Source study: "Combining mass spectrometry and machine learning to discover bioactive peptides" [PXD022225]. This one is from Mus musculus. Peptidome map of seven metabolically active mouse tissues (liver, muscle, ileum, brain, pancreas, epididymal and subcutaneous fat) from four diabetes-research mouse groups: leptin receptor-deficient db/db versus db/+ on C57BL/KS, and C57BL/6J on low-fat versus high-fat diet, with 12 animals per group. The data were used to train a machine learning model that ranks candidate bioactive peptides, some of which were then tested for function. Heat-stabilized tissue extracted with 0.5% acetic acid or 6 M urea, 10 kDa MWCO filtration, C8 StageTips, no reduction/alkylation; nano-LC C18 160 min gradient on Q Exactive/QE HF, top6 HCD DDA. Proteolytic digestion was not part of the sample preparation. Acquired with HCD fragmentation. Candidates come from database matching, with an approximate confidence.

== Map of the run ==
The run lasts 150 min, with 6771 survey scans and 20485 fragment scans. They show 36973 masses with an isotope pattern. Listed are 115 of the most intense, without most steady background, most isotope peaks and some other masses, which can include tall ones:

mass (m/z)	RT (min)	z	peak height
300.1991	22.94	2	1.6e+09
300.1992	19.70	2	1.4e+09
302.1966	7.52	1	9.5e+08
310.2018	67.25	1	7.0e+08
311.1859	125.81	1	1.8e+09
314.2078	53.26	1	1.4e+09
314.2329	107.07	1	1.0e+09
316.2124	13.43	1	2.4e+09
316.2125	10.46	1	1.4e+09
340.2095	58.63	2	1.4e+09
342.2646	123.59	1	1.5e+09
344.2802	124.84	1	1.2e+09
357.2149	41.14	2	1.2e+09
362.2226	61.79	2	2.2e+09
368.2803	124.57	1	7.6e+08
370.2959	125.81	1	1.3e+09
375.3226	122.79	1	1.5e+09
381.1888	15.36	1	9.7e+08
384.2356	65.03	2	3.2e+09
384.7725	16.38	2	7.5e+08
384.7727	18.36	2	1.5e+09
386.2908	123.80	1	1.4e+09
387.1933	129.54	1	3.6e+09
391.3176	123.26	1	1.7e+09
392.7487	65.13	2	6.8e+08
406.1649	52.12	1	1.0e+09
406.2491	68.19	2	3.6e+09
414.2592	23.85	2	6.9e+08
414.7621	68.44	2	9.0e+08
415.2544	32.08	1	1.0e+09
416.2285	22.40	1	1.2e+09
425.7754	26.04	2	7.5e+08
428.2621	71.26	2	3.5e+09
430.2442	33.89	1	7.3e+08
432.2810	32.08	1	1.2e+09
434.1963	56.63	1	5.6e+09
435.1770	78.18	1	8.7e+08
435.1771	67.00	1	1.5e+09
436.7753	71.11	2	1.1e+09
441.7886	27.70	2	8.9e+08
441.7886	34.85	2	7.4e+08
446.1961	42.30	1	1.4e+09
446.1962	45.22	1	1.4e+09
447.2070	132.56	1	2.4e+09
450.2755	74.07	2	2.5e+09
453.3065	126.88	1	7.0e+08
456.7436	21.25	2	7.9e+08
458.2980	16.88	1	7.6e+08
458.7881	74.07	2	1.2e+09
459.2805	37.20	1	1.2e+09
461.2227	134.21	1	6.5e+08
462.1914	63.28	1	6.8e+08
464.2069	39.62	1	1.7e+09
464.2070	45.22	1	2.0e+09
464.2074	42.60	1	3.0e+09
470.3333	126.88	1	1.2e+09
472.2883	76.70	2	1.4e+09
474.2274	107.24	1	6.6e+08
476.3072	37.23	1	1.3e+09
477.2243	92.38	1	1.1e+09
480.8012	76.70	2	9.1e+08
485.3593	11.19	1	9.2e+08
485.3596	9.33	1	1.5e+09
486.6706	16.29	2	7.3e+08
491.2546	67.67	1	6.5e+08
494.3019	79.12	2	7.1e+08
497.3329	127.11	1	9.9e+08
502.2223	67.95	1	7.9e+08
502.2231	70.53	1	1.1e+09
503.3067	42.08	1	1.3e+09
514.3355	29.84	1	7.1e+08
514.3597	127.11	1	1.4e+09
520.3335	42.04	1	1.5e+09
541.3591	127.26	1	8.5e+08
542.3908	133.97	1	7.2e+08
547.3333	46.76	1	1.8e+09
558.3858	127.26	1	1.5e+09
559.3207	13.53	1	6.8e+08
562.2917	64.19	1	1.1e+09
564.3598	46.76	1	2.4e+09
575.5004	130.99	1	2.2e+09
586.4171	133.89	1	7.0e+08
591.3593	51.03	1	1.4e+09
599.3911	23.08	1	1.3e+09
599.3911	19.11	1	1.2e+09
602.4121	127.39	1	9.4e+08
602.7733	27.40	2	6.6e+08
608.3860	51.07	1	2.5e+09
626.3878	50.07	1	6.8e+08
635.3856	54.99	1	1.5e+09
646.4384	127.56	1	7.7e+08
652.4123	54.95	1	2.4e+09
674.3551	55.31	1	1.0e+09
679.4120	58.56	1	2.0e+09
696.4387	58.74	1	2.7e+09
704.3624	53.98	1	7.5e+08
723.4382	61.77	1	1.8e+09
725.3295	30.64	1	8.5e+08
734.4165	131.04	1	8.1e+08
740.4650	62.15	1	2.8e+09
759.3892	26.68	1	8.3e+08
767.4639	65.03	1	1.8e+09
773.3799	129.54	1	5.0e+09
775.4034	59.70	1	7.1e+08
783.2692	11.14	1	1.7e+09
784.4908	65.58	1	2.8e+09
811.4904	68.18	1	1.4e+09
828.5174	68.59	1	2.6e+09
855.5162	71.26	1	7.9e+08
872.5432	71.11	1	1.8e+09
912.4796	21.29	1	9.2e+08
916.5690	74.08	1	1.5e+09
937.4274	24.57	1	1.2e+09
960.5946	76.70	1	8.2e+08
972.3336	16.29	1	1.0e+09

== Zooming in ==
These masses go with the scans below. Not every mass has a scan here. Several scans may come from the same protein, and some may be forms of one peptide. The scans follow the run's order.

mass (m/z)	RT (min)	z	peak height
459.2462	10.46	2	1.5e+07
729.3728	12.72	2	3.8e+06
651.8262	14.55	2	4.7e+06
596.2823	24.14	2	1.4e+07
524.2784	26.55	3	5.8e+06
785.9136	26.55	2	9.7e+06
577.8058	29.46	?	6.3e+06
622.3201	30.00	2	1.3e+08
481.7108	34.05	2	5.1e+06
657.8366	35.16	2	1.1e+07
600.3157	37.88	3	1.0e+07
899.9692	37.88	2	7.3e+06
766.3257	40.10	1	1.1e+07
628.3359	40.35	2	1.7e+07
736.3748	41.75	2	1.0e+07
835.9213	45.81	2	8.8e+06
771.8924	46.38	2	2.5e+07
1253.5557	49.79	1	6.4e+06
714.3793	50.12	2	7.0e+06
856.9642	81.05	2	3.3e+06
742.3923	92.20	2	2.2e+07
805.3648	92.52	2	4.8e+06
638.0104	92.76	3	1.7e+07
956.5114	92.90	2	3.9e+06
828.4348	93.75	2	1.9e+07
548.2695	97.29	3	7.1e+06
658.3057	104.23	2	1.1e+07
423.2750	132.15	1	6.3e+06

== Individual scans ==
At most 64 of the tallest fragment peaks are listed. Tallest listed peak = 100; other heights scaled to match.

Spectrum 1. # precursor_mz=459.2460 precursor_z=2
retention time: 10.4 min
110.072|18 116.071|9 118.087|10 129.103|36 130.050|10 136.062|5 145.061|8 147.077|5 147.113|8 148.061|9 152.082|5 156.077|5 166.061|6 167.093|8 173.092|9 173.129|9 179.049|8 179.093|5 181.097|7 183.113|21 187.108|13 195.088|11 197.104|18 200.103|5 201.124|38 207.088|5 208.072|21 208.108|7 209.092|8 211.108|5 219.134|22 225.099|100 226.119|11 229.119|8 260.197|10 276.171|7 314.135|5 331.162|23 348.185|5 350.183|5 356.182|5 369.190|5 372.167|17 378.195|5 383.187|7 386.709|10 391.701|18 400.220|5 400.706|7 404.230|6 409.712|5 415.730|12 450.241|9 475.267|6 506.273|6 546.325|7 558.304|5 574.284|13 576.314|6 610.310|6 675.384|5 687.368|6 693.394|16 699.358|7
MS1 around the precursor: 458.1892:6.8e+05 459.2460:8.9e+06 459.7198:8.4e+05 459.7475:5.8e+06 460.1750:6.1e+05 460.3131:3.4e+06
Fragment ions: y1 +V 118.09 | y2 +T 219.13 | y5 +KQA 546.33 | y6 +F 693.39 | y7++ +H 415.73 | b2 +SH 225.10 | b3 +F 372.17 | b6 +KQA 699.36 | b6++ 350.18 | b7++ +T 400.71 | y2-H2O 201.12 | y4-H2O 400.22 | y6-H2O 675.38 | b2-H2O 207.09 | b5-H2O 610.31 | b7-H2O++ 391.70 | a2 197.10 | prec-H2O++ 450.24 | AT internal 173.09 | QA internal 200.10 | FK internal 276.17 | FKQ internal 404.23 | FKQA internal 475.27 | H immonium 110.07
Sequence: SHFKQATV (0.99)

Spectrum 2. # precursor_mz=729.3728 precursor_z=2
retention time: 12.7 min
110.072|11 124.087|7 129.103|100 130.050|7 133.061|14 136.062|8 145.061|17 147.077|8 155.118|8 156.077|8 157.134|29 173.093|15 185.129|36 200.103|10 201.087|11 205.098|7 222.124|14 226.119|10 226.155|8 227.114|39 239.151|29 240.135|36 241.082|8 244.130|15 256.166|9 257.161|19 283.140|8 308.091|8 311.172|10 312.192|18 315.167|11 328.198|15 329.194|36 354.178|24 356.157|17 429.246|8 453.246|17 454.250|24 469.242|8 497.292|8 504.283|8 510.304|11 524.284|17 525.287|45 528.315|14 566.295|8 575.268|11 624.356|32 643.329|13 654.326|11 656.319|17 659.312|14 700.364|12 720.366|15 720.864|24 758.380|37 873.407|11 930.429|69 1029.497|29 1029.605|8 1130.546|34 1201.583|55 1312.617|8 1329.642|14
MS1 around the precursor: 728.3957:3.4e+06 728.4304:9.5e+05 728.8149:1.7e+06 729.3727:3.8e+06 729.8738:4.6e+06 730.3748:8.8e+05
Fragment ions: y2 +PG 173.09 | y3 +R 329.19 | y6 +NTD 659.31 | y7 +V 758.38 | y8 +D 873.41 | y9 +G 930.43 | y10 +V 1029.50 | y11 +T 1130.55 | y12 +A 1201.58 | y13 +Q 1329.64 | b2 +KQ 257.16 | b3 +A 328.20 | b4 +T 429.25 | b5 +V 528.32 | b7 +GD 700.36 | b12++ 643.33 | y13-NH3 1312.62 | y13-H2O++ 656.32 | b2-H2O 239.15 | b2-NH3 240.14 | b3-NH3 311.17 | b5-H2O 510.30 | prec-H2O++ 720.37 | prec-NH3++ 720.86 | QA internal 200.10 | VNT internal 315.17
Sequence: KQATVGDVNTDRPG (0.99)

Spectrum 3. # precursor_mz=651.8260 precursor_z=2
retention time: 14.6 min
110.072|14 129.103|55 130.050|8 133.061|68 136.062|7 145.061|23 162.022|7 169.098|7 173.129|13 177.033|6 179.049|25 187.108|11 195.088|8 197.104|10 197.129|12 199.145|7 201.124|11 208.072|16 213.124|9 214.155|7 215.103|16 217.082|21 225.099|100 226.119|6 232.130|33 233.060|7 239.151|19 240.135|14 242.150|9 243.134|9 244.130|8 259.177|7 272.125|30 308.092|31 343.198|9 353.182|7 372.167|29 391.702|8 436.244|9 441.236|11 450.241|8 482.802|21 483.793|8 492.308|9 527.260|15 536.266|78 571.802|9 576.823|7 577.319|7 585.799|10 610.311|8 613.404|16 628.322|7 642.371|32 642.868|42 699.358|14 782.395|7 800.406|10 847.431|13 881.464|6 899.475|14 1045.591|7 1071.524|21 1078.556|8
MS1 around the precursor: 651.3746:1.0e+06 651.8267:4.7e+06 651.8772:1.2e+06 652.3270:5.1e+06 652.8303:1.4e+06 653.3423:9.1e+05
Relative to scan 1, the neutral mass is about 385.16 Da heavier. Recurring here: scan 1's b2, b3 and b6. Moved by the same mass: that scan's y6 to 1078.56 (y10 here).
Fragment ions: y1 +N 133.06 | y2 +V 232.13 | y10 1078.56 | b2 +SH 225.10 | b3 +F 372.17 | b5 +KQ 628.32 | b6 +A 699.36 | b7 +T 800.41 | b8 +V 899.48 | b8++ 450.24 | b10 +GD 1071.52 | b10++ 536.27 | b11++ +V 585.80 | y2-NH3 215.10 | b5-H2O 610.31 | b7-H2O 782.40 | b7-H2O++ 391.70 | b8-H2O 881.46 | b8-H2O++ 441.24 | b10-H2O++ 527.26 | a2 197.10 | TV-CO internal 173.13 | TV internal 201.12 | VGD internal 272.13 | H immonium 110.07
Sequence: SHFKQATVGDVN (0.99)

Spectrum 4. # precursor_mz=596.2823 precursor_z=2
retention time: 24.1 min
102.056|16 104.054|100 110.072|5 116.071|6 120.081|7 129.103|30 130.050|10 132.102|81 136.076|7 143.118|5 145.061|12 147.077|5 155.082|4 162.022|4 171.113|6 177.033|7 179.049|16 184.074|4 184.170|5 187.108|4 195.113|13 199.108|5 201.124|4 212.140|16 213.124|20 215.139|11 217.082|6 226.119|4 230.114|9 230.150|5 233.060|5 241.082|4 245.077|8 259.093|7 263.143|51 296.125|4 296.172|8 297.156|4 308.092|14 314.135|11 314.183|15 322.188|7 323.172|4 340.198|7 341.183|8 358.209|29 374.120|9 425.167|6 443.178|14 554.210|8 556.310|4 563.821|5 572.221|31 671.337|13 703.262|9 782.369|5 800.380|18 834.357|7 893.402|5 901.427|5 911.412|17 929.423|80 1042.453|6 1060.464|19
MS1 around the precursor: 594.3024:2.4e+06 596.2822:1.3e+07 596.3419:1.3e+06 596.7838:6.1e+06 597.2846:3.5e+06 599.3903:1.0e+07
Fragment ions: y1 +L 132.10 | y2 +M 263.14 | y7 834.36 | b2 +KT 230.15 | b3 +Q 358.21 | b5 +PT 556.31 | b6 +D 671.34 | b7 +E 800.38 | b8 +E 929.42 | b9 +M 1060.46 | b2-H2O 212.14 | b2-NH3 213.12 | b3-H2O 340.20 | b3-NH3 341.18 | b7-H2O 782.37 | b8-H2O 911.41 | b9-H2O 1042.45 | a8 901.43 | PT-CO internal 171.11 | PT internal 199.11 | TD internal 217.08 | QP internal 226.12 | TQ internal 230.11 | EE-H2O internal 241.08 | DE internal 245.08 | EE internal 259.09 | PTD-H2O internal 296.13 | PTD internal 314.14 | DEE internal 374.12 | PTDE internal 443.18 | PTDEE internal 572.22 | PTDEEM internal 703.26 | E immonium 102.06 | M immonium 104.05
Sequence: KTQPTDEEML (0.99)

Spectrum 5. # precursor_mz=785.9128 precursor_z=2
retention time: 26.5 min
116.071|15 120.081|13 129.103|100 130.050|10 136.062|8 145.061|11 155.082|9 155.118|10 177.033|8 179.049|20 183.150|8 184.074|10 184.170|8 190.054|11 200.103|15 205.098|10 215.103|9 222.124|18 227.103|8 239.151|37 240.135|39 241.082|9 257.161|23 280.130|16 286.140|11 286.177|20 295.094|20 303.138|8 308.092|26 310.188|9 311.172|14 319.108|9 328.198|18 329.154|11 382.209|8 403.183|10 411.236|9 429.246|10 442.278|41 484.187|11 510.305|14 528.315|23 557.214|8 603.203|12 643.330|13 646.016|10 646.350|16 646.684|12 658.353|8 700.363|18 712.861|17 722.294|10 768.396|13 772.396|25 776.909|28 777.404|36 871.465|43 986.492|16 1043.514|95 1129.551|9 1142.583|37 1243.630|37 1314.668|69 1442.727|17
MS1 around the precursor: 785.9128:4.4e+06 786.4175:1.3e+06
Against scan 2, this peptide measures about 113.08 Da heavier. Shared peaks include scan 2's b2, b3, b4, b5, b7 and b12++. Moved by the same mass: scan 2's y2 to 286.18 (y3 here), y3 to 442.28 (y4 here), y6 to 772.40 (y7 here), y7 to 871.47 (y8 here), y8 to 986.49 (y9 here).
Fragment ions: y3 +PGL 286.18 | y4 +R 442.28 | y6 +TD 658.35 | y7 +N 772.40 | y8 +V 871.47 | y9 +D 986.49 | y10 +G 1043.51 | y11 +V 1142.58 | y12 +T 1243.63 | y13 +A 1314.67 | y14 +Q 1442.73 | b2 +KQ 257.16 | b3 +A 328.20 | b4 +T 429.25 | b5 +V 528.32 | b7 +GD 700.36 | b11 1129.55 | b12++ +R 643.33 | y14-H2O++ 712.86 | b2-H2O 239.15 | b2-NH3 240.14 | b3-H2O 310.19 | b3-NH3 311.17 | b4-H2O 411.24 | b5-H2O 510.31 | prec-H2O++ 776.91 | prec-NH3++ 777.40 | PG internal 155.08 | QA internal 200.10 | DV internal 215.10
Sequence: KQATVGDVNTDRPGL (0.99)

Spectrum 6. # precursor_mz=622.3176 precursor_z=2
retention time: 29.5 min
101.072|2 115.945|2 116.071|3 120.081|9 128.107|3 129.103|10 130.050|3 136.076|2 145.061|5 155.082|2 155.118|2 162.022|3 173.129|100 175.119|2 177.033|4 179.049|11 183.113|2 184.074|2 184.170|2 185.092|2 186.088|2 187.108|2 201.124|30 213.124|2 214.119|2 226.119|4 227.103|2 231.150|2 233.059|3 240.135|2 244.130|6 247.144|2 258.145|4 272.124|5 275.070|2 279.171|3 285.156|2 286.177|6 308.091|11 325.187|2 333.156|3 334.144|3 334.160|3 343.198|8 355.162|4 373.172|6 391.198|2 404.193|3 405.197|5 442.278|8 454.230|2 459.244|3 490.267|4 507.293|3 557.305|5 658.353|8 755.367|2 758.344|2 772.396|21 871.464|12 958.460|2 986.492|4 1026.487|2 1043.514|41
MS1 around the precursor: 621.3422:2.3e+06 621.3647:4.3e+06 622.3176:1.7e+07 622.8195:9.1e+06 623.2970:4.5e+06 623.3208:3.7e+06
Against scan 5, the neutral mass is about 327.19 Da lighter. The peaks in common include that scan's y3, y4, y6, y7, y8, y9 and y10. Shifted by that mass: that scan's b5 to 201.12 (b2 here), b7 to 373.17 (b4 here).
Fragment ions: y3 +PGL 286.18 | y4 +R 442.28 | y5 +D 557.31 | y6 +T 658.35 | y7 +N 772.40 | y8 +V 871.46 | y9 +D 986.49 | y10 +G 1043.51 | b2 +TV 201.12 | b3 +G 258.15 | b4 +D 373.17 | b9 958.46 | y7-NH3 755.37 | y10-NH3 1026.49 | b2-H2O 183.11 | b3-H2O 240.14 | b4-H2O 355.16 | b5-H2O 454.23 | a2 173.13 | PG internal 155.08 | VN internal 214.12 | VGD internal 272.12
Sequence: TVGDVNTDRPGL (0.99)

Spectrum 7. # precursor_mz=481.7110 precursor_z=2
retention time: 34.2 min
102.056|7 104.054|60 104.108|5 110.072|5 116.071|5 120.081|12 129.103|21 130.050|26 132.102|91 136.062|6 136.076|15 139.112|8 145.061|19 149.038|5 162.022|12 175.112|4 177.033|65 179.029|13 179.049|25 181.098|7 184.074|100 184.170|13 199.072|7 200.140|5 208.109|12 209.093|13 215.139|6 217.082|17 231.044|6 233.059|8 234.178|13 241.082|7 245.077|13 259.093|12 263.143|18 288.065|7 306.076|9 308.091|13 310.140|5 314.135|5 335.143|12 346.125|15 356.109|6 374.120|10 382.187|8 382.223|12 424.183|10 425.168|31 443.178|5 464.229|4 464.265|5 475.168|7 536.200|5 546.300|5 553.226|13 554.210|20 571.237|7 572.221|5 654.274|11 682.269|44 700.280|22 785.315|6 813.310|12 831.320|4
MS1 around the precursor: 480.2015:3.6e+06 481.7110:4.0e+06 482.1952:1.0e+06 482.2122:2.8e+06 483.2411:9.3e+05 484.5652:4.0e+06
Relative to scan 4, this peptide measures about 229.14 Da lighter. The peaks in common include that scan's y1 and y2. Shifted by that mass: scan 4's b7 to 571.24 (b5 here), b8 to 700.28 (b6 here), b9 to 831.32 (b7 here).
Fragment ions: y1 +L 132.10 | y2 +M 263.14 | b5 571.24 | b6 +E 700.28 | b7 +M 831.32 | b2-H2O 208.11 | b2-NH3 209.09 | b3-NH3 310.14 | b4-H2O 424.18 | b4-NH3 425.17 | b5-H2O 553.23 | b5-NH3 554.21 | b6-H2O 682.27 | b7-H2O 813.31 | PTD internal 314.14 | TDE internal 346.13 | DEE-H2O internal 356.11 | DEE internal 374.12 | PTDE internal 443.18 | TDEE internal 475.17 | PTDEE internal 572.22 | E immonium 102.06 | M immonium 104.05
Sequence: QPTDEEML (0.90)

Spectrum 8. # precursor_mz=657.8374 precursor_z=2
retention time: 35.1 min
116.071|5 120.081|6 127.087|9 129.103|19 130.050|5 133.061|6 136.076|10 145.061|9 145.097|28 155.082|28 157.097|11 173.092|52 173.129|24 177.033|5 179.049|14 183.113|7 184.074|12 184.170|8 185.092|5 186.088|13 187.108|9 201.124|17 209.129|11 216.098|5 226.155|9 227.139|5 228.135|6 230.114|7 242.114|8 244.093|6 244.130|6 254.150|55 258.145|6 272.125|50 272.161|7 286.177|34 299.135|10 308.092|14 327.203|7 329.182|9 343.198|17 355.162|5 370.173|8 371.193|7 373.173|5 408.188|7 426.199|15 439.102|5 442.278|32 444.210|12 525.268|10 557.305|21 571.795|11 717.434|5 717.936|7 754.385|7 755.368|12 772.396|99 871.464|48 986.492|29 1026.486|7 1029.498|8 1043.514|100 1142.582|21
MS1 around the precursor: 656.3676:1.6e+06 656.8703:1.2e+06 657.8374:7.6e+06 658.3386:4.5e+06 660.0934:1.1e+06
Compared with scan 6, the neutral mass is about 71.04 Da heavier. The peaks in common include scan 6's y3, y4, y5, y7, y8, y9 and y10. Moved by the same mass: that scan's b2 to 272.16 (b3 here), b3 to 329.18 (b4 here), b4 to 444.21 (b5 here), b9 to 1029.50 (b10 here).
Fragment ions: y3 +PGL 286.18 | y4 +R 442.28 | y5 +D 557.31 | y7 +NT 772.40 | y8 +V 871.46 | y9 +D 986.49 | y10 +G 1043.51 | y11 +V 1142.58 | y11++ 571.80 | b2 +AT 173.09 | b3 +V 272.16 | b4 +G 329.18 | b5 +D 444.21 | b10 1029.50 | y7-H2O 754.39 | y7-NH3 755.37 | y10-NH3 1026.49 | b2-H2O 155.08 | b3-H2O 254.15 | b5-H2O 426.20 | b6-H2O 525.27 | a2 145.10 | VG-CO internal 129.10 | VG internal 157.10 | TV-CO internal 173.13 | TV-H2O internal 183.11 | TV internal 201.12 | NT internal 216.10 | TVG internal 258.15 | VGD internal 272.13 | VGDV internal 371.19 | TVGD internal 373.17
Sequence: ATVGDVNTDRPGL (0.99)

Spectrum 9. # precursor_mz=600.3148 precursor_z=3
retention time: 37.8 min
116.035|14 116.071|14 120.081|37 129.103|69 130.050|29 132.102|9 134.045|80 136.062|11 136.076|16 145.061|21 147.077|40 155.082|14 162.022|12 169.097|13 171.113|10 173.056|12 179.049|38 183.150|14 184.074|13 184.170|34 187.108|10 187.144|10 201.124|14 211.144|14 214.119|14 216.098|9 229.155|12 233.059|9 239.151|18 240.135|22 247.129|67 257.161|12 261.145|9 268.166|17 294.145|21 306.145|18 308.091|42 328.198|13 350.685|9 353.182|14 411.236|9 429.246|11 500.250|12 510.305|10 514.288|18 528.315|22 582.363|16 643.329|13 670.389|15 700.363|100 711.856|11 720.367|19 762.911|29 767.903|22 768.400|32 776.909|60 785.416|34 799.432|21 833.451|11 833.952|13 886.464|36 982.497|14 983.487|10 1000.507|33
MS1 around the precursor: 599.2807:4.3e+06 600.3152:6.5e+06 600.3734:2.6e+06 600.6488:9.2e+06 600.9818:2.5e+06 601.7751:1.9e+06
Relative to scan 5, the neutral mass is about 228.11 Da heavier. Shared peaks include that scan's b2, b3, b4, b5, b7 and b12++. Moved by the same mass: that scan's y3 to 514.29 (y5 here), y4 to 670.39 (y6 here), y6 to 886.46 (y8 here), y7 to 1000.51 (y9 here).
Fragment ions: y1 +D 134.05 | y2 +L 247.13 | y5 +PGL 514.29 | y6 +R 670.39 | y7 +D 785.42 | y8 +T 886.46 | y9 +N 1000.51 | b2 +KQ 257.16 | b3 +A 328.20 | b4 +T 429.25 | b5 +V 528.32 | b7 +GD 700.36 | b7++ 350.69 | b8 +V 799.43 | b12++ 643.33 | b14++ +PG 720.37 | b15++ +L 776.91 | b16++ +L 833.45 | y1-H2O 116.04 | y9-H2O 982.50 | y9-NH3 983.49 | b2-H2O 239.15 | b2-NH3 240.14 | b4-H2O 411.24 | b5-H2O 510.31 | b14-NH3++ 711.86 | b15-H2O++ 767.90 | GD-CO internal 145.06 | PG internal 155.08 | GL internal 171.11 | GD internal 173.06 | TV internal 201.12 | VN internal 214.12 | NT internal 216.10 | PGL internal 268.17 | b15-H2O++ isotope 768.40 | b16++ isotope 833.95
Sequence: KQATVGDVNTDRPGLLD (0.99)

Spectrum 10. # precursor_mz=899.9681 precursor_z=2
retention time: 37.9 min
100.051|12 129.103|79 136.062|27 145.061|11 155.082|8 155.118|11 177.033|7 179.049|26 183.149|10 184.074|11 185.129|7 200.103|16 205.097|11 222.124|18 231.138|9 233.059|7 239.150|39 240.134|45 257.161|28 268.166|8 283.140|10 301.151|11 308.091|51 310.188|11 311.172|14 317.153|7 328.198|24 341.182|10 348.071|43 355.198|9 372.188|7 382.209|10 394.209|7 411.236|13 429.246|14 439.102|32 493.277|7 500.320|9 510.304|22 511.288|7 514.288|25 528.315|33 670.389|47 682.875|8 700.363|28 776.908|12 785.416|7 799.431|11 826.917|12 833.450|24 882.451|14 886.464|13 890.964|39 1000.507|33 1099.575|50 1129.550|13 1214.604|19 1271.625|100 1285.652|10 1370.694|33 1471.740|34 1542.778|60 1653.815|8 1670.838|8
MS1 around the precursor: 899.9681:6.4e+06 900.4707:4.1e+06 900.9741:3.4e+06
Same neutral mass as scan 9, in a different charge state and at about the same time. The peaks in common include scan 9's b8, b15++, b16++, y5, y6, y7, y8 and y9.
Fragment ions: y5 514.29 | y6 +R 670.39 | y7 +D 785.42 | y8 +T 886.46 | y9 +N 1000.51 | y10 +V 1099.58 | y11 +D 1214.60 | y12 +G 1271.63 | y13 +V 1370.69 | y14 +T 1471.74 | y15 +A 1542.78 | y16 +Q 1670.84 | b2 +KQ 257.16 | b3 +A 328.20 | b4 +T 429.25 | b5 +V 528.32 | b7 +GD 700.36 | b8 +V 799.43 | b11 +NTD 1129.55 | b12 +R 1285.65 | b15++ +PGL 776.91 | b16++ +L 833.45 | y16-NH3 1653.82 | y16-H2O++ 826.92 | b2-H2O 239.15 | b2-NH3 240.13 | b3-H2O 310.19 | b3-NH3 311.17 | b4-H2O 411.24 | b5-H2O 510.30 | b5-NH3 511.29 | a5 500.32 | prec-H2O++ 890.96 | PG internal 155.08 | QA internal 200.10 | PGL internal 268.17 | QAT-H2O internal 283.14 | QAT internal 301.15
Sequence: KQATVGDVNTDRPGLLD (0.99)

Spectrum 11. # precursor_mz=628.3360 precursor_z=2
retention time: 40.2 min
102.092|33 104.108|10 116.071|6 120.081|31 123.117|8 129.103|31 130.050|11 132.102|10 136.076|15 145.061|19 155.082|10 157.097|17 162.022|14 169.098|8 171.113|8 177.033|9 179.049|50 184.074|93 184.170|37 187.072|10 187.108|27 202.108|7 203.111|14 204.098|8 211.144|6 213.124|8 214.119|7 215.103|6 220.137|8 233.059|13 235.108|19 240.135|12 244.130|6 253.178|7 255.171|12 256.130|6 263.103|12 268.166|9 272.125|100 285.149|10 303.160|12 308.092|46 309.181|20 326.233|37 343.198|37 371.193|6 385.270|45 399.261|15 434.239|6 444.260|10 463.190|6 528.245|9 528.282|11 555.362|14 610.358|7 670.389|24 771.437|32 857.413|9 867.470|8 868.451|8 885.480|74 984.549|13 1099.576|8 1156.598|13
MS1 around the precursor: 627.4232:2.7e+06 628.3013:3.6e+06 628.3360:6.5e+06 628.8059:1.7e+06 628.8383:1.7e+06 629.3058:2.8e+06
Fragment ions: y1 +L 132.10 | y4 +PGL 399.26 | y5 +R 555.36 | y6 +D 670.39 | y7 +T 771.44 | y8 +N 885.48 | y9 +V 984.55 | y10 +D 1099.58 | y11 +G 1156.60 | b2 +VG 157.10 | b3 +D 272.13 | b4 +V 371.19 | b8 857.41 | y8-H2O 867.47 | y8-NH3 868.45 | y8-H2O++ 434.24 | a2 129.10 | a3 244.13 | a4 343.20 | PGL internal 268.17
Sequence: VGDVNTDRPGLL (0.99)

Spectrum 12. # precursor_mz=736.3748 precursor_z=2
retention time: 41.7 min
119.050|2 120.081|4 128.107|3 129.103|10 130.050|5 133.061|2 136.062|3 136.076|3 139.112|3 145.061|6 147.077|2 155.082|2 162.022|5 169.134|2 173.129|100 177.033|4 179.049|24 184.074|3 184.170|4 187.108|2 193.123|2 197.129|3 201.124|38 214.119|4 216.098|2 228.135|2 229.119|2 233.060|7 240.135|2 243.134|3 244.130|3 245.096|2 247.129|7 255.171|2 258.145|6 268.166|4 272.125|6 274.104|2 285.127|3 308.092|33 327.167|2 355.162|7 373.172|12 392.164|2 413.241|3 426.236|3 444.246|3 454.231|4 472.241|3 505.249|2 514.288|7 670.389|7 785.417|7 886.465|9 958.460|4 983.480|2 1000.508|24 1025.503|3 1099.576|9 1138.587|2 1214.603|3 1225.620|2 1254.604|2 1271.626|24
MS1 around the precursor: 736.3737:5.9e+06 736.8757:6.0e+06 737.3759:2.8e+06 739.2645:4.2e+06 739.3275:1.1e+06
Compared with scan 6, this peptide measures about 228.11 Da heavier. Shared peaks include scan 6's b2, b3, b4 and b9. Moved by the same mass: that scan's y3 to 514.29 (y5 here), y4 to 670.39 (y6 here), y5 to 785.42 (y7 here), y6 to 886.47 (y8 here), y7 to 1000.51 (y9 here).
Fragment ions: y2 +LD 247.13 | y5 +PGL 514.29 | y6 +R 670.39 | y7 +D 785.42 | y8 +T 886.47 | y9 +N 1000.51 | y10 +V 1099.58 | y11 +D 1214.60 | y12 +G 1271.63 | b2 +TV 201.12 | b3 +G 258.15 | b4 +D 373.17 | b5 +V 472.24 | b9 958.46 | b12 +PGL 1225.62 | y2-H2O 229.12 | y9-NH3 983.48 | y12-NH3 1254.60 | b3-H2O 240.14 | b4-H2O 355.16 | b5-H2O 454.23 | a2 173.13 | a5 444.25 | PG internal 155.08 | VN internal 214.12 | NT internal 216.10 | PGL internal 268.17 | VGD internal 272.13
Sequence: TVGDVNTDRPGLLD (0.99)

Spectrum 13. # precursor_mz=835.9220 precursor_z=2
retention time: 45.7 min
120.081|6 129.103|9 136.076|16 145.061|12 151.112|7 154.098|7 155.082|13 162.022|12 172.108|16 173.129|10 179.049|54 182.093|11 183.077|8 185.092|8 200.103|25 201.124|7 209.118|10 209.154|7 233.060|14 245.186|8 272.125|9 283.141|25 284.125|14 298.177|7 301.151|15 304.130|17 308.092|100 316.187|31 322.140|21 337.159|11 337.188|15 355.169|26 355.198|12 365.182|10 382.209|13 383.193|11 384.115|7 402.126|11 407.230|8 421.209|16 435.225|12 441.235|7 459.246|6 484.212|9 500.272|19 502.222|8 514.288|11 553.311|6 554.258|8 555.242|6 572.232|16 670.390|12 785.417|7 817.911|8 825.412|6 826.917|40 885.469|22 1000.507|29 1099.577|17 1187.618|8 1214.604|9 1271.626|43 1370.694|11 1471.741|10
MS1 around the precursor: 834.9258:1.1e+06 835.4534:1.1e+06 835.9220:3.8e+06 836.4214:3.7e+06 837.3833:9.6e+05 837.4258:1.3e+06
Against scan 10, the neutral mass is about 128.09 Da lighter. Shared peaks include scan 10's y6, y7, y9, y10, y11, y12, y13 and y14. Shifted by that mass: that scan's b3 to 200.10 (b2 here), b4 to 301.15 (b3 here).
Fragment ions: y5 514.29 | y6 +R 670.39 | y7 +D 785.42 | y9 +NT 1000.51 | y10 +V 1099.58 | y11 +D 1214.60 | y12 +G 1271.63 | y13 +V 1370.69 | y14 +T 1471.74 | b2 +QA 200.10 | b3 +T 301.15 | y8-NH3++ 435.23 | b2-H2O 182.09 | b2-NH3 183.08 | b3-H2O 283.14 | b3-NH3 284.13 | b4-H2O 382.21 | b4-NH3 383.19 | b6-H2O 554.26 | b6-NH3 555.24 | a2 172.11 | prec-H2O++ 826.92 | VGD internal 272.13
Sequence: QATVGDVNTDRPGLLD (0.99)

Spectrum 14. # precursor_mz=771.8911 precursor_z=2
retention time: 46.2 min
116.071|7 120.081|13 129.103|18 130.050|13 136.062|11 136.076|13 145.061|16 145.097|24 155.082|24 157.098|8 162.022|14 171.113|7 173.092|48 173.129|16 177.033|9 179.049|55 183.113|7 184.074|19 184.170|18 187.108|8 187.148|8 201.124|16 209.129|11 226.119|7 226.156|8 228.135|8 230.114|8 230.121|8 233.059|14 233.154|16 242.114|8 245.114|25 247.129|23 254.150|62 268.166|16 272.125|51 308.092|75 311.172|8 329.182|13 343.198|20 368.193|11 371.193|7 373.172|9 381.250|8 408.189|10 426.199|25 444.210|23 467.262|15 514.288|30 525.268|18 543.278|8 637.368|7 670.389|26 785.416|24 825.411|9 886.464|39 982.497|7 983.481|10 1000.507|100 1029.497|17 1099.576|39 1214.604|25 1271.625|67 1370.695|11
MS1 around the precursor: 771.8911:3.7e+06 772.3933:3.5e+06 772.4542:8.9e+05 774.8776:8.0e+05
Relative to scan 12, the neutral mass is about 71.03 Da heavier. Shared peaks include scan 12's y5, y6, y7, y8, y9, y10, y11 and y12. Moved by the same mass: scan 12's b3 to 329.18 (b4 here), b4 to 444.21 (b5 here), b5 to 543.28 (b6 here), b9 to 1029.50 (b10 here).
Fragment ions: y2 +LD 247.13 | y5 +PGL 514.29 | y6 +R 670.39 | y7 +D 785.42 | y8 +T 886.46 | y9 +N 1000.51 | y10 +V 1099.58 | y11 +D 1214.60 | y12 +G 1271.63 | y13 +V 1370.70 | b2 +AT 173.09 | b4 +VG 329.18 | b5 +D 444.21 | b6 +V 543.28 | b10 1029.50 | y9-H2O 982.50 | y9-NH3 983.48 | b2-H2O 155.08 | b3-H2O 254.15 | b4-H2O 311.17 | b5-H2O 426.20 | b6-H2O 525.27 | a2 145.10 | VG-CO internal 129.10 | VG internal 157.10 | GL internal 171.11 | TV-CO internal 173.13 | TV-H2O internal 183.11 | TV internal 201.12 | PGL internal 268.17 | VGD internal 272.13 | VGDV internal 371.19 | TVGD internal 373.17 | PGLL internal 381.25
Sequence: ATVGDVNTDRPGLLD (0.99)

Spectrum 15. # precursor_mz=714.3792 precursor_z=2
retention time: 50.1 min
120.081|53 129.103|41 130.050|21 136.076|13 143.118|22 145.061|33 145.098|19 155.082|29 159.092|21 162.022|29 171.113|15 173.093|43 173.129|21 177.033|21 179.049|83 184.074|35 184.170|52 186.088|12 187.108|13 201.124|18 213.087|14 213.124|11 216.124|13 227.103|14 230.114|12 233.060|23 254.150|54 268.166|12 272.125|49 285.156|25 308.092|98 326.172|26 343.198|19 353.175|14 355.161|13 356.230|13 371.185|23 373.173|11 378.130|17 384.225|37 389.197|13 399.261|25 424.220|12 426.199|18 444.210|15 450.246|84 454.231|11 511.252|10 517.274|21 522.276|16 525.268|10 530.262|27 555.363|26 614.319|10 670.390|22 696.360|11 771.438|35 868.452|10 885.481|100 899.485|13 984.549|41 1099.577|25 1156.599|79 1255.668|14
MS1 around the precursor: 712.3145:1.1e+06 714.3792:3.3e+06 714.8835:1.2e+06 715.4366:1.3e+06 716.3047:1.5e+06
Relative to scan 8, the neutral mass is about 113.08 Da heavier. The peaks in common include scan 8's b2 and b5. Moved by the same mass: that scan's y3 to 399.26 (y4 here), y4 to 555.36 (y5 here), y5 to 670.39 (y6 here), y7 to 885.48 (y8 here), y8 to 984.55 (y9 here).
Fragment ions: y4 399.26 | y5 +R 555.36 | y6 +D 670.39 | y7 +T 771.44 | y8 +N 885.48 | y9 +V 984.55 | y10 +D 1099.58 | y11 +G 1156.60 | y12 +V 1255.67 | b2 +AT 173.09 | b5 +VGD 444.21 | y8-NH3 868.45 | b2-H2O 155.08 | b3-H2O 254.15 | b5-H2O 426.20 | b6-H2O 525.27 | a2 145.10 | PGL internal 268.17 | VGD internal 272.13 | TVGD internal 373.17
Sequence: ATVGDVNTDRPGLL (0.99)

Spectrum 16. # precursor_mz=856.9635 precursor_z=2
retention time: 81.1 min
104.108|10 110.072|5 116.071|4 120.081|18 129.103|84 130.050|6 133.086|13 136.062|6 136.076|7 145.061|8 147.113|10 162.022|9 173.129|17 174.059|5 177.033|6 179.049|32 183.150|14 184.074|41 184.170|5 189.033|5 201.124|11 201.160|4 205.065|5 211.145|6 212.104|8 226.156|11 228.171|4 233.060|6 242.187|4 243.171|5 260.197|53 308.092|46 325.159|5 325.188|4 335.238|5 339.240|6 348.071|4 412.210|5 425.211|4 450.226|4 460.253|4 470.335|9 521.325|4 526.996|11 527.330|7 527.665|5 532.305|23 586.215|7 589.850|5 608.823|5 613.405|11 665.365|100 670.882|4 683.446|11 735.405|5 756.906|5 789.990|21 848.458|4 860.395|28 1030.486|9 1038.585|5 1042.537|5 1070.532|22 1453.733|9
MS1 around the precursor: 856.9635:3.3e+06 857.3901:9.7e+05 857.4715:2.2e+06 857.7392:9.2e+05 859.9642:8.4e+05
Fragment ions: y1 +K 147.11 | y2 +L 260.20 | y12++ 670.88 | y14++ +GD 756.91 | b2 +TV 201.12 | b14 1453.73 | y1-H2O 129.10 | y2-H2O 242.19 | y2-NH3 243.17 | a2 173.13 | prec-NH3++ 848.46
Sequence: TVGDVNTDRPGLLDLK (0.90)

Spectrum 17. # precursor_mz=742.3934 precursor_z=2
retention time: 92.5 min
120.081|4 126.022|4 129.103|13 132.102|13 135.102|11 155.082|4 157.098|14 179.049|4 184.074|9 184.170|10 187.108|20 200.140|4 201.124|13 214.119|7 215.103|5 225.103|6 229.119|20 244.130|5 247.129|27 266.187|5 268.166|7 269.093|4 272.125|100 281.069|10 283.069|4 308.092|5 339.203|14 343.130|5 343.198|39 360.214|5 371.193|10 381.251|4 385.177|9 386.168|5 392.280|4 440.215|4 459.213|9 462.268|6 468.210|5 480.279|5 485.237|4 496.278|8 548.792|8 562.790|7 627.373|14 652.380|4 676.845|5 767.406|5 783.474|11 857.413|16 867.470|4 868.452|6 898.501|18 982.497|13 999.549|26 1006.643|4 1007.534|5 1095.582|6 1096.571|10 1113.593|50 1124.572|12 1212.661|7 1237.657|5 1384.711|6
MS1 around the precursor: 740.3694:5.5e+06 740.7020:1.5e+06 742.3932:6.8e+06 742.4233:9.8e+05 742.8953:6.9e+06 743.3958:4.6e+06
Compared with scan 11, this peptide measures about 228.11 Da heavier. The peaks in common include scan 11's b2, b3, b4, b8 and y1. Shifted by that mass: that scan's y4 to 627.37 (y6 here), y5 to 783.47 (y7 here), y6 to 898.50 (y8 here), y7 to 999.55 (y9 here), y8 to 1113.59 (y10 here).
Fragment ions: y1 +L 132.10 | y2 +D 247.13 | y3 +L 360.21 | y6 +PGL 627.37 | y7 +R 783.47 | y8 +D 898.50 | y9 +T 999.55 | y10 +N 1113.59 | y11 +V 1212.66 | y13 +GD 1384.71 | b2 +VG 157.10 | b3 +D 272.13 | b4 +V 371.19 | b5 +N 485.24 | b8 +TDR 857.41 | b11 +PGL 1124.57 | b11++ 562.79 | b12 +L 1237.66 | b13++ +D 676.85 | y2-H2O 229.12 | y10-H2O 1095.58 | y10-NH3 1096.57 | y10-NH3++ 548.79 | b5-NH3 468.21 | a2 129.10 | a3 244.13 | a4 343.20 | PG internal 155.08 | DV-CO internal 187.11 | VN internal 214.12 | DV internal 215.10 | PGL internal 268.17 | PGLL internal 381.25 | GDVN internal 386.17 | PGLLD internal 496.28
Sequence: VGDVNTDRPGLLDL (0.99)

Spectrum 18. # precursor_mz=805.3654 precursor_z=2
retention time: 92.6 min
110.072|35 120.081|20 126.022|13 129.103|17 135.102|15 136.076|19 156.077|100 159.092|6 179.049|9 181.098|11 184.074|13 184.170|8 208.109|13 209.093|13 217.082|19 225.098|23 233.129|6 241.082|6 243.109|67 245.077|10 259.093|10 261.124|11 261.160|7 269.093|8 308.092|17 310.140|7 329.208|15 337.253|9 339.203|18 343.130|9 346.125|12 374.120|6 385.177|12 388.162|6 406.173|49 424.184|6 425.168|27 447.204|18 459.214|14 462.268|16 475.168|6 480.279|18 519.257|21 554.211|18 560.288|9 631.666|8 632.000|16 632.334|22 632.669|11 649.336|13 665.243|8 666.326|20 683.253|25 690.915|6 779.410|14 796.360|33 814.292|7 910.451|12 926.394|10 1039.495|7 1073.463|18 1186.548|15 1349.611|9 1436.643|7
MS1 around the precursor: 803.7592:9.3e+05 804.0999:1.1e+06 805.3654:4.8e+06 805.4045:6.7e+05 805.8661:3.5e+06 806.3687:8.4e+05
Fragment ions: y1 +H 156.08 | y2 +S 243.11 | y3 +Y 406.17 | y4 +I 519.26 | y5 +F 666.33 | y6 +L 779.41 | y7 +M 910.45 | y8 +E 1039.50 | y2-H2O 225.10 | y3-H2O 388.16 | b2-H2O 208.11 | b2-NH3 209.09 | b3-NH3 310.14 | b4-H2O 424.18 | b4-NH3 425.17 | b5-NH3 554.21 | b6-NH3 683.25 | b7-NH3 814.29 | b8-H2O 926.39 | b9-H2O 1073.46 | b10-H2O 1186.55 | b11-H2O 1349.61 | b12-H2O 1436.64 | prec-H2O++ 796.36 | TD internal 217.08 | EE-H2O internal 241.08 | DE internal 245.08 | EE internal 259.09 | LF internal 261.16 | TDE internal 346.13 | DEE internal 374.12 | TDEE internal 475.17 | H immonium 110.07 | F immonium 120.08 | Y immonium 136.08
Sequence: QPTDEEMLFIYSH (0.99)

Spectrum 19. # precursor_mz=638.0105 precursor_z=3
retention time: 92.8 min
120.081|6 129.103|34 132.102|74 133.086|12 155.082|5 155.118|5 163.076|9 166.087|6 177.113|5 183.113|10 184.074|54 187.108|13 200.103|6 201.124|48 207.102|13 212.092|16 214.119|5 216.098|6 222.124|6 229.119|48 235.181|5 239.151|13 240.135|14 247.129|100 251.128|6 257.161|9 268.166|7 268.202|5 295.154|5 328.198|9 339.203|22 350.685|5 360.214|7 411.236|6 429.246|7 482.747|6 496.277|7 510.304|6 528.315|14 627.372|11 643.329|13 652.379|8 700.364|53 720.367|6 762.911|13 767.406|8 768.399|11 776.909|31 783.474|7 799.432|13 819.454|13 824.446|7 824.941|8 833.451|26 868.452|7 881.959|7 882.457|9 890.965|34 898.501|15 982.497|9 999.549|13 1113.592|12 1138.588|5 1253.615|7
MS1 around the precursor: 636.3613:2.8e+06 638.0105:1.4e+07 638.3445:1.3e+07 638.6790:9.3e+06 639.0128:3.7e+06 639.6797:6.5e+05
Against scan 9, this peptide measures about 113.09 Da heavier. The peaks in common include that scan's b5, b7, b7++, b8, b12++, b14++, b15++ and b16++. Moved by the same mass: scan 9's y1 to 247.13 (y2 here), y2 to 360.21 (y3 here), y5 to 627.37 (y6 here), y6 to 783.47 (y7 here), y7 to 898.50 (y8 here).
Fragment ions: y1 +L 132.10 | y2 +D 247.13 | y3 +L 360.21 | y6 +PGL 627.37 | y7 +R 783.47 | y8 +D 898.50 | y9 +T 999.55 | y10 +N 1113.59 | b2 +KQ 257.16 | b3 +A 328.20 | b4 +T 429.25 | b5 +V 528.32 | b7 +GD 700.36 | b7++ 350.69 | b8 +V 799.43 | b12++ 643.33 | b14++ +PG 720.37 | b15++ +L 776.91 | b16++ +L 833.45 | b17++ +D 890.97 | y2-H2O 229.12 | b2-H2O 239.15 | b2-NH3 240.14 | b4-H2O 411.24 | b5-H2O 510.30 | b15-NH3++ 768.40 | b16-H2O++ 824.45 | b16-NH3++ 824.94 | b17-H2O++ 881.96 | b17-NH3++ 882.46 | PG internal 155.08 | TV-H2O internal 183.11 | QA internal 200.10 | TV internal 201.12 | VN internal 214.12 | NT internal 216.10 | PGL internal 268.17 | PGLLD internal 496.28
Sequence: KQATVGDVNTDRPGLLDL (0.99)

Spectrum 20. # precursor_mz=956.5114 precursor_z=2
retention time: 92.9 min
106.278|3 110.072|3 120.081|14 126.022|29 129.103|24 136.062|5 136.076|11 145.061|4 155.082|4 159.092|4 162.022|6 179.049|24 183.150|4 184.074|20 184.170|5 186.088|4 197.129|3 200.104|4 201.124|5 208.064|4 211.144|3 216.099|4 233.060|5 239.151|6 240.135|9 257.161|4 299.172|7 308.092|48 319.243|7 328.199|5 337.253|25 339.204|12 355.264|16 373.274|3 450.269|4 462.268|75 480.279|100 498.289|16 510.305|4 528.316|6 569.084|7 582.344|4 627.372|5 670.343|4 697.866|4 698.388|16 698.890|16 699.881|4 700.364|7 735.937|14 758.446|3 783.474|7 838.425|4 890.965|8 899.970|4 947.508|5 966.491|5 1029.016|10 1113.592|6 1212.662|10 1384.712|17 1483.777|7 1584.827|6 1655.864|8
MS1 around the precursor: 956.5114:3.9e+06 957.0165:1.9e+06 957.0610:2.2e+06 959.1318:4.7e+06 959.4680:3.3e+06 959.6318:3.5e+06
The same neutral mass as scan 19, at another charge and at about the same time. Recurring here: scan 19's b2, b3, b5, b7, b17++, y6, y7 and y10.
Fragment ions: y6 627.37 | y7 +R 783.47 | y10 +NTD 1113.59 | y11 +V 1212.66 | y13 +GD 1384.71 | y14 +V 1483.78 | y15 +T 1584.83 | y16 +A 1655.86 | b2 +KQ 257.16 | b3 +A 328.20 | b5 +TV 528.32 | b7 +GD 700.36 | b17++ 890.97 | b2-H2O 239.15 | b2-NH3 240.14 | b5-H2O 510.31 | prec-H2O++ 947.51
Sequence: KQATVGDVNTDRPGLLDL (0.99)

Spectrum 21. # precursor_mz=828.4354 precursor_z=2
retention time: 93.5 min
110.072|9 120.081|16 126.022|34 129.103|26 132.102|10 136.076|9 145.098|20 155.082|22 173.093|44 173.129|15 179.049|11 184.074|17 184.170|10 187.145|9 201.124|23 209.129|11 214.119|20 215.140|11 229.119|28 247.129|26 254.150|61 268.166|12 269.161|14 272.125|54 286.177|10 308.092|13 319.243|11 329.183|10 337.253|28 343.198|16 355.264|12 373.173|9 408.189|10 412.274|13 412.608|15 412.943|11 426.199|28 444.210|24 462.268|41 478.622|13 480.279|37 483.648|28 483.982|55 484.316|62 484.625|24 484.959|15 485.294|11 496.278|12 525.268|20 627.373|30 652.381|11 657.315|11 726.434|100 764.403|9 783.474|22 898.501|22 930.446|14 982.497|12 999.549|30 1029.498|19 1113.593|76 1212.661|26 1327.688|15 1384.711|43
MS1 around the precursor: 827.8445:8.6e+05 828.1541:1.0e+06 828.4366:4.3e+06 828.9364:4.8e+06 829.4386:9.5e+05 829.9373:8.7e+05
Relative to scan 14, this peptide measures about 113.09 Da heavier. Recurring here: that scan's b2, b4, b5 and b10. Moved by the same mass: scan 14's y5 to 627.37 (y6 here), y6 to 783.47 (y7 here), y7 to 898.50 (y8 here), y8 to 999.55 (y9 here), y9 to 1113.59 (y10 here).
Fragment ions: y1 +L 132.10 | y2 +D 247.13 | y6 627.37 | y7 +R 783.47 | y8 +D 898.50 | y9 +T 999.55 | y10 +N 1113.59 | y11 +V 1212.66 | y12 +D 1327.69 | y13 +G 1384.71 | b2 +AT 173.09 | b4 +VG 329.18 | b5 +D 444.21 | b10 1029.50 | y2-H2O 229.12 | b2-H2O 155.08 | b3-H2O 254.15 | b5-H2O 426.20 | b6-H2O 525.27 | a2 145.10 | PGL internal 268.17 | VGD internal 272.13 | TVGD internal 373.17 | PGLLD internal 496.28
Sequence: ATVGDVNTDRPGLLDL (0.99)

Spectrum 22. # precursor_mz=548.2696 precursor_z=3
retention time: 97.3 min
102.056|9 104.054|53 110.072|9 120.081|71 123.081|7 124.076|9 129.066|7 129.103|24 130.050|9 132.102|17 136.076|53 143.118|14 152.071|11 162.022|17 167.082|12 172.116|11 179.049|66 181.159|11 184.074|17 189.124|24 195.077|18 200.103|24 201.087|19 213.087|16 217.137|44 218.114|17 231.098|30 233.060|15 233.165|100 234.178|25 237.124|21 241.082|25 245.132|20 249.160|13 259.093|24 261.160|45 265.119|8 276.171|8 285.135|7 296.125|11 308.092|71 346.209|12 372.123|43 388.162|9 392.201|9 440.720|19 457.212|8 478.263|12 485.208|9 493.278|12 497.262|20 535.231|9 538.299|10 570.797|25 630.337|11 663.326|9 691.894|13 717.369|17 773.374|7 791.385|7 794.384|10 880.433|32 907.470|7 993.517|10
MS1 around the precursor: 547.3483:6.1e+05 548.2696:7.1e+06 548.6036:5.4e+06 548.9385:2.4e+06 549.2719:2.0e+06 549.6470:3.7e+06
Fragment ions: y2 +QA 218.11 | y3 +K 346.21 | y4 +F 493.28 | y5 +H 630.34 | y6 +S 717.37 | y7 +Y 880.43 | y7++ 440.72 | y8 +I 993.52 | y8++ 497.26 | y9++ +F 570.80 | b2 +EE 259.09 | y2-H2O 200.10 | y2-NH3 201.09 | b2-H2O 241.08 | b3-H2O 372.12 | b4-H2O 485.21 | a1 102.06 | a2 231.10 | YSH internal 388.16 | MLF internal 392.20 | YSHF internal 535.23 | M immonium 104.05 | H immonium 110.07 | F immonium 120.08 | Y immonium 136.08
Sequence: EEMLFIYSHFKQA (0.99)

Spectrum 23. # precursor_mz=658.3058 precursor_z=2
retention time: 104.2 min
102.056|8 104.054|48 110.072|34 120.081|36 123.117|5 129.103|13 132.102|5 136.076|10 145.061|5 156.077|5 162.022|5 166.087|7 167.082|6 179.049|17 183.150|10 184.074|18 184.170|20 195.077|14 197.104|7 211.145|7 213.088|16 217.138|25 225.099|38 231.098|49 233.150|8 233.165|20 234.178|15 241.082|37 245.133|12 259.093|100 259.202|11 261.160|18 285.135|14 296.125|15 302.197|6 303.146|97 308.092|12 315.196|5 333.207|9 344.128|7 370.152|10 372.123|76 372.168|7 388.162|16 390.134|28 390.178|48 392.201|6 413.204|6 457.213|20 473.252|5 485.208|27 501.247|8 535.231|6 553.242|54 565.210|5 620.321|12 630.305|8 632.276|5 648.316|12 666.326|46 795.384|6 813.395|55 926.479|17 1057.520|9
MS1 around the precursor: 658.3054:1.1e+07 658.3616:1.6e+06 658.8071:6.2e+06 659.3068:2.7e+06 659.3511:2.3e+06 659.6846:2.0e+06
Against scan 22, this peptide measures about 327.19 Da lighter. The peaks in common include that scan's b2. Shifted by that mass: that scan's y4 to 166.09 (y1 here), y5 to 303.15 (y2 here), y6 to 390.18 (y3 here), y7 to 553.24 (y4 here), y8 to 666.33 (y5 here).
Fragment ions: y1 +F 166.09 | y2 +H 303.15 | y3 +S 390.18 | y4 +Y 553.24 | y5 +I 666.33 | y6 +F 813.40 | y7 +L 926.48 | y8 +M 1057.52 | b2 +EE 259.09 | b3 +M 390.13 | y2-H2O 285.14 | y3-H2O 372.17 | y4-H2O 535.23 | y5-H2O 648.32 | y6-H2O 795.38 | b2-H2O 241.08 | b3-H2O 372.12 | b4-H2O 485.21 | b5-H2O 632.28 | a1 102.06 | a2 231.10 | SH-CO internal 197.10 | ML-CO internal 217.14 | SH internal 225.10 | LF-CO internal 233.17 | ML internal 245.13 | LF internal 261.16 | YSH-H2O internal 370.15 | YSH internal 388.16 | MLF internal 392.20 | IYSH internal 501.25 | M immonium 104.05 | H immonium 110.07 | F immonium 120.08 | Y immonium 136.08
Sequence: EEMLFIYSHF (0.99)

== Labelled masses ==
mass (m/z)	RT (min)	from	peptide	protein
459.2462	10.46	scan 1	SHFKQATV	Dbi
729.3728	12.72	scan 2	KQATVGDVNTDRPG	Dbi
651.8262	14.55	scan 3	SHFKQATVGDVN	Dbi
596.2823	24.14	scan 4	KTQPTDEEML	Dbi
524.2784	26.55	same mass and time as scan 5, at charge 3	KQATVGDVNTDRPGL	Dbi
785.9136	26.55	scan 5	KQATVGDVNTDRPGL	Dbi
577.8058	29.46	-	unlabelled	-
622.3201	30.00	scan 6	TVGDVNTDRPGL	Dbi
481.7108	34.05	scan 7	QPTDEEML	Dbi
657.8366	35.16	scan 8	ATVGDVNTDRPGL	Dbi
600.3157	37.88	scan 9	KQATVGDVNTDRPGLLD	Dbi
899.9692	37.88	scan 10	KQATVGDVNTDRPGLLD	Dbi
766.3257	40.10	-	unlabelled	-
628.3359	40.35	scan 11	VGDVNTDRPGLL	Dbi
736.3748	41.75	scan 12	TVGDVNTDRPGLLD	Dbi
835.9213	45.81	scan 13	QATVGDVNTDRPGLLD	Dbi
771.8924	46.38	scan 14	ATVGDVNTDRPGLLD	Dbi
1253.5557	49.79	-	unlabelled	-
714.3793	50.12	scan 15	ATVGDVNTDRPGLL	Dbi
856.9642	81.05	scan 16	TVGDVNTDRPGLLDLK	Dbi
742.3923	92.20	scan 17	VGDVNTDRPGLLDL	Dbi
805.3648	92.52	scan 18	QPTDEEMLFIYSH	Dbi
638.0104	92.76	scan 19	KQATVGDVNTDRPGLLDL	Dbi
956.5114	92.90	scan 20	KQATVGDVNTDRPGLLDL	Dbi
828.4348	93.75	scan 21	ATVGDVNTDRPGLLDL	Dbi
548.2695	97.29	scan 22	EEMLFIYSHFKQA	Dbi
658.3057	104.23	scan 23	EEMLFIYSHF	Dbi
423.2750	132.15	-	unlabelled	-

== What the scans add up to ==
- Scans 1, 2, 3, 4, 5, 6, 7, 8, 9, 10, 11, 12, 13, 14, 15, 16, 17, 18, 19, 20, 21, 22 and 23: 21 peptides of Acyl-CoA-binding protein (Dbi, P31786). These scans cover residues 17-51 of its 87 residues.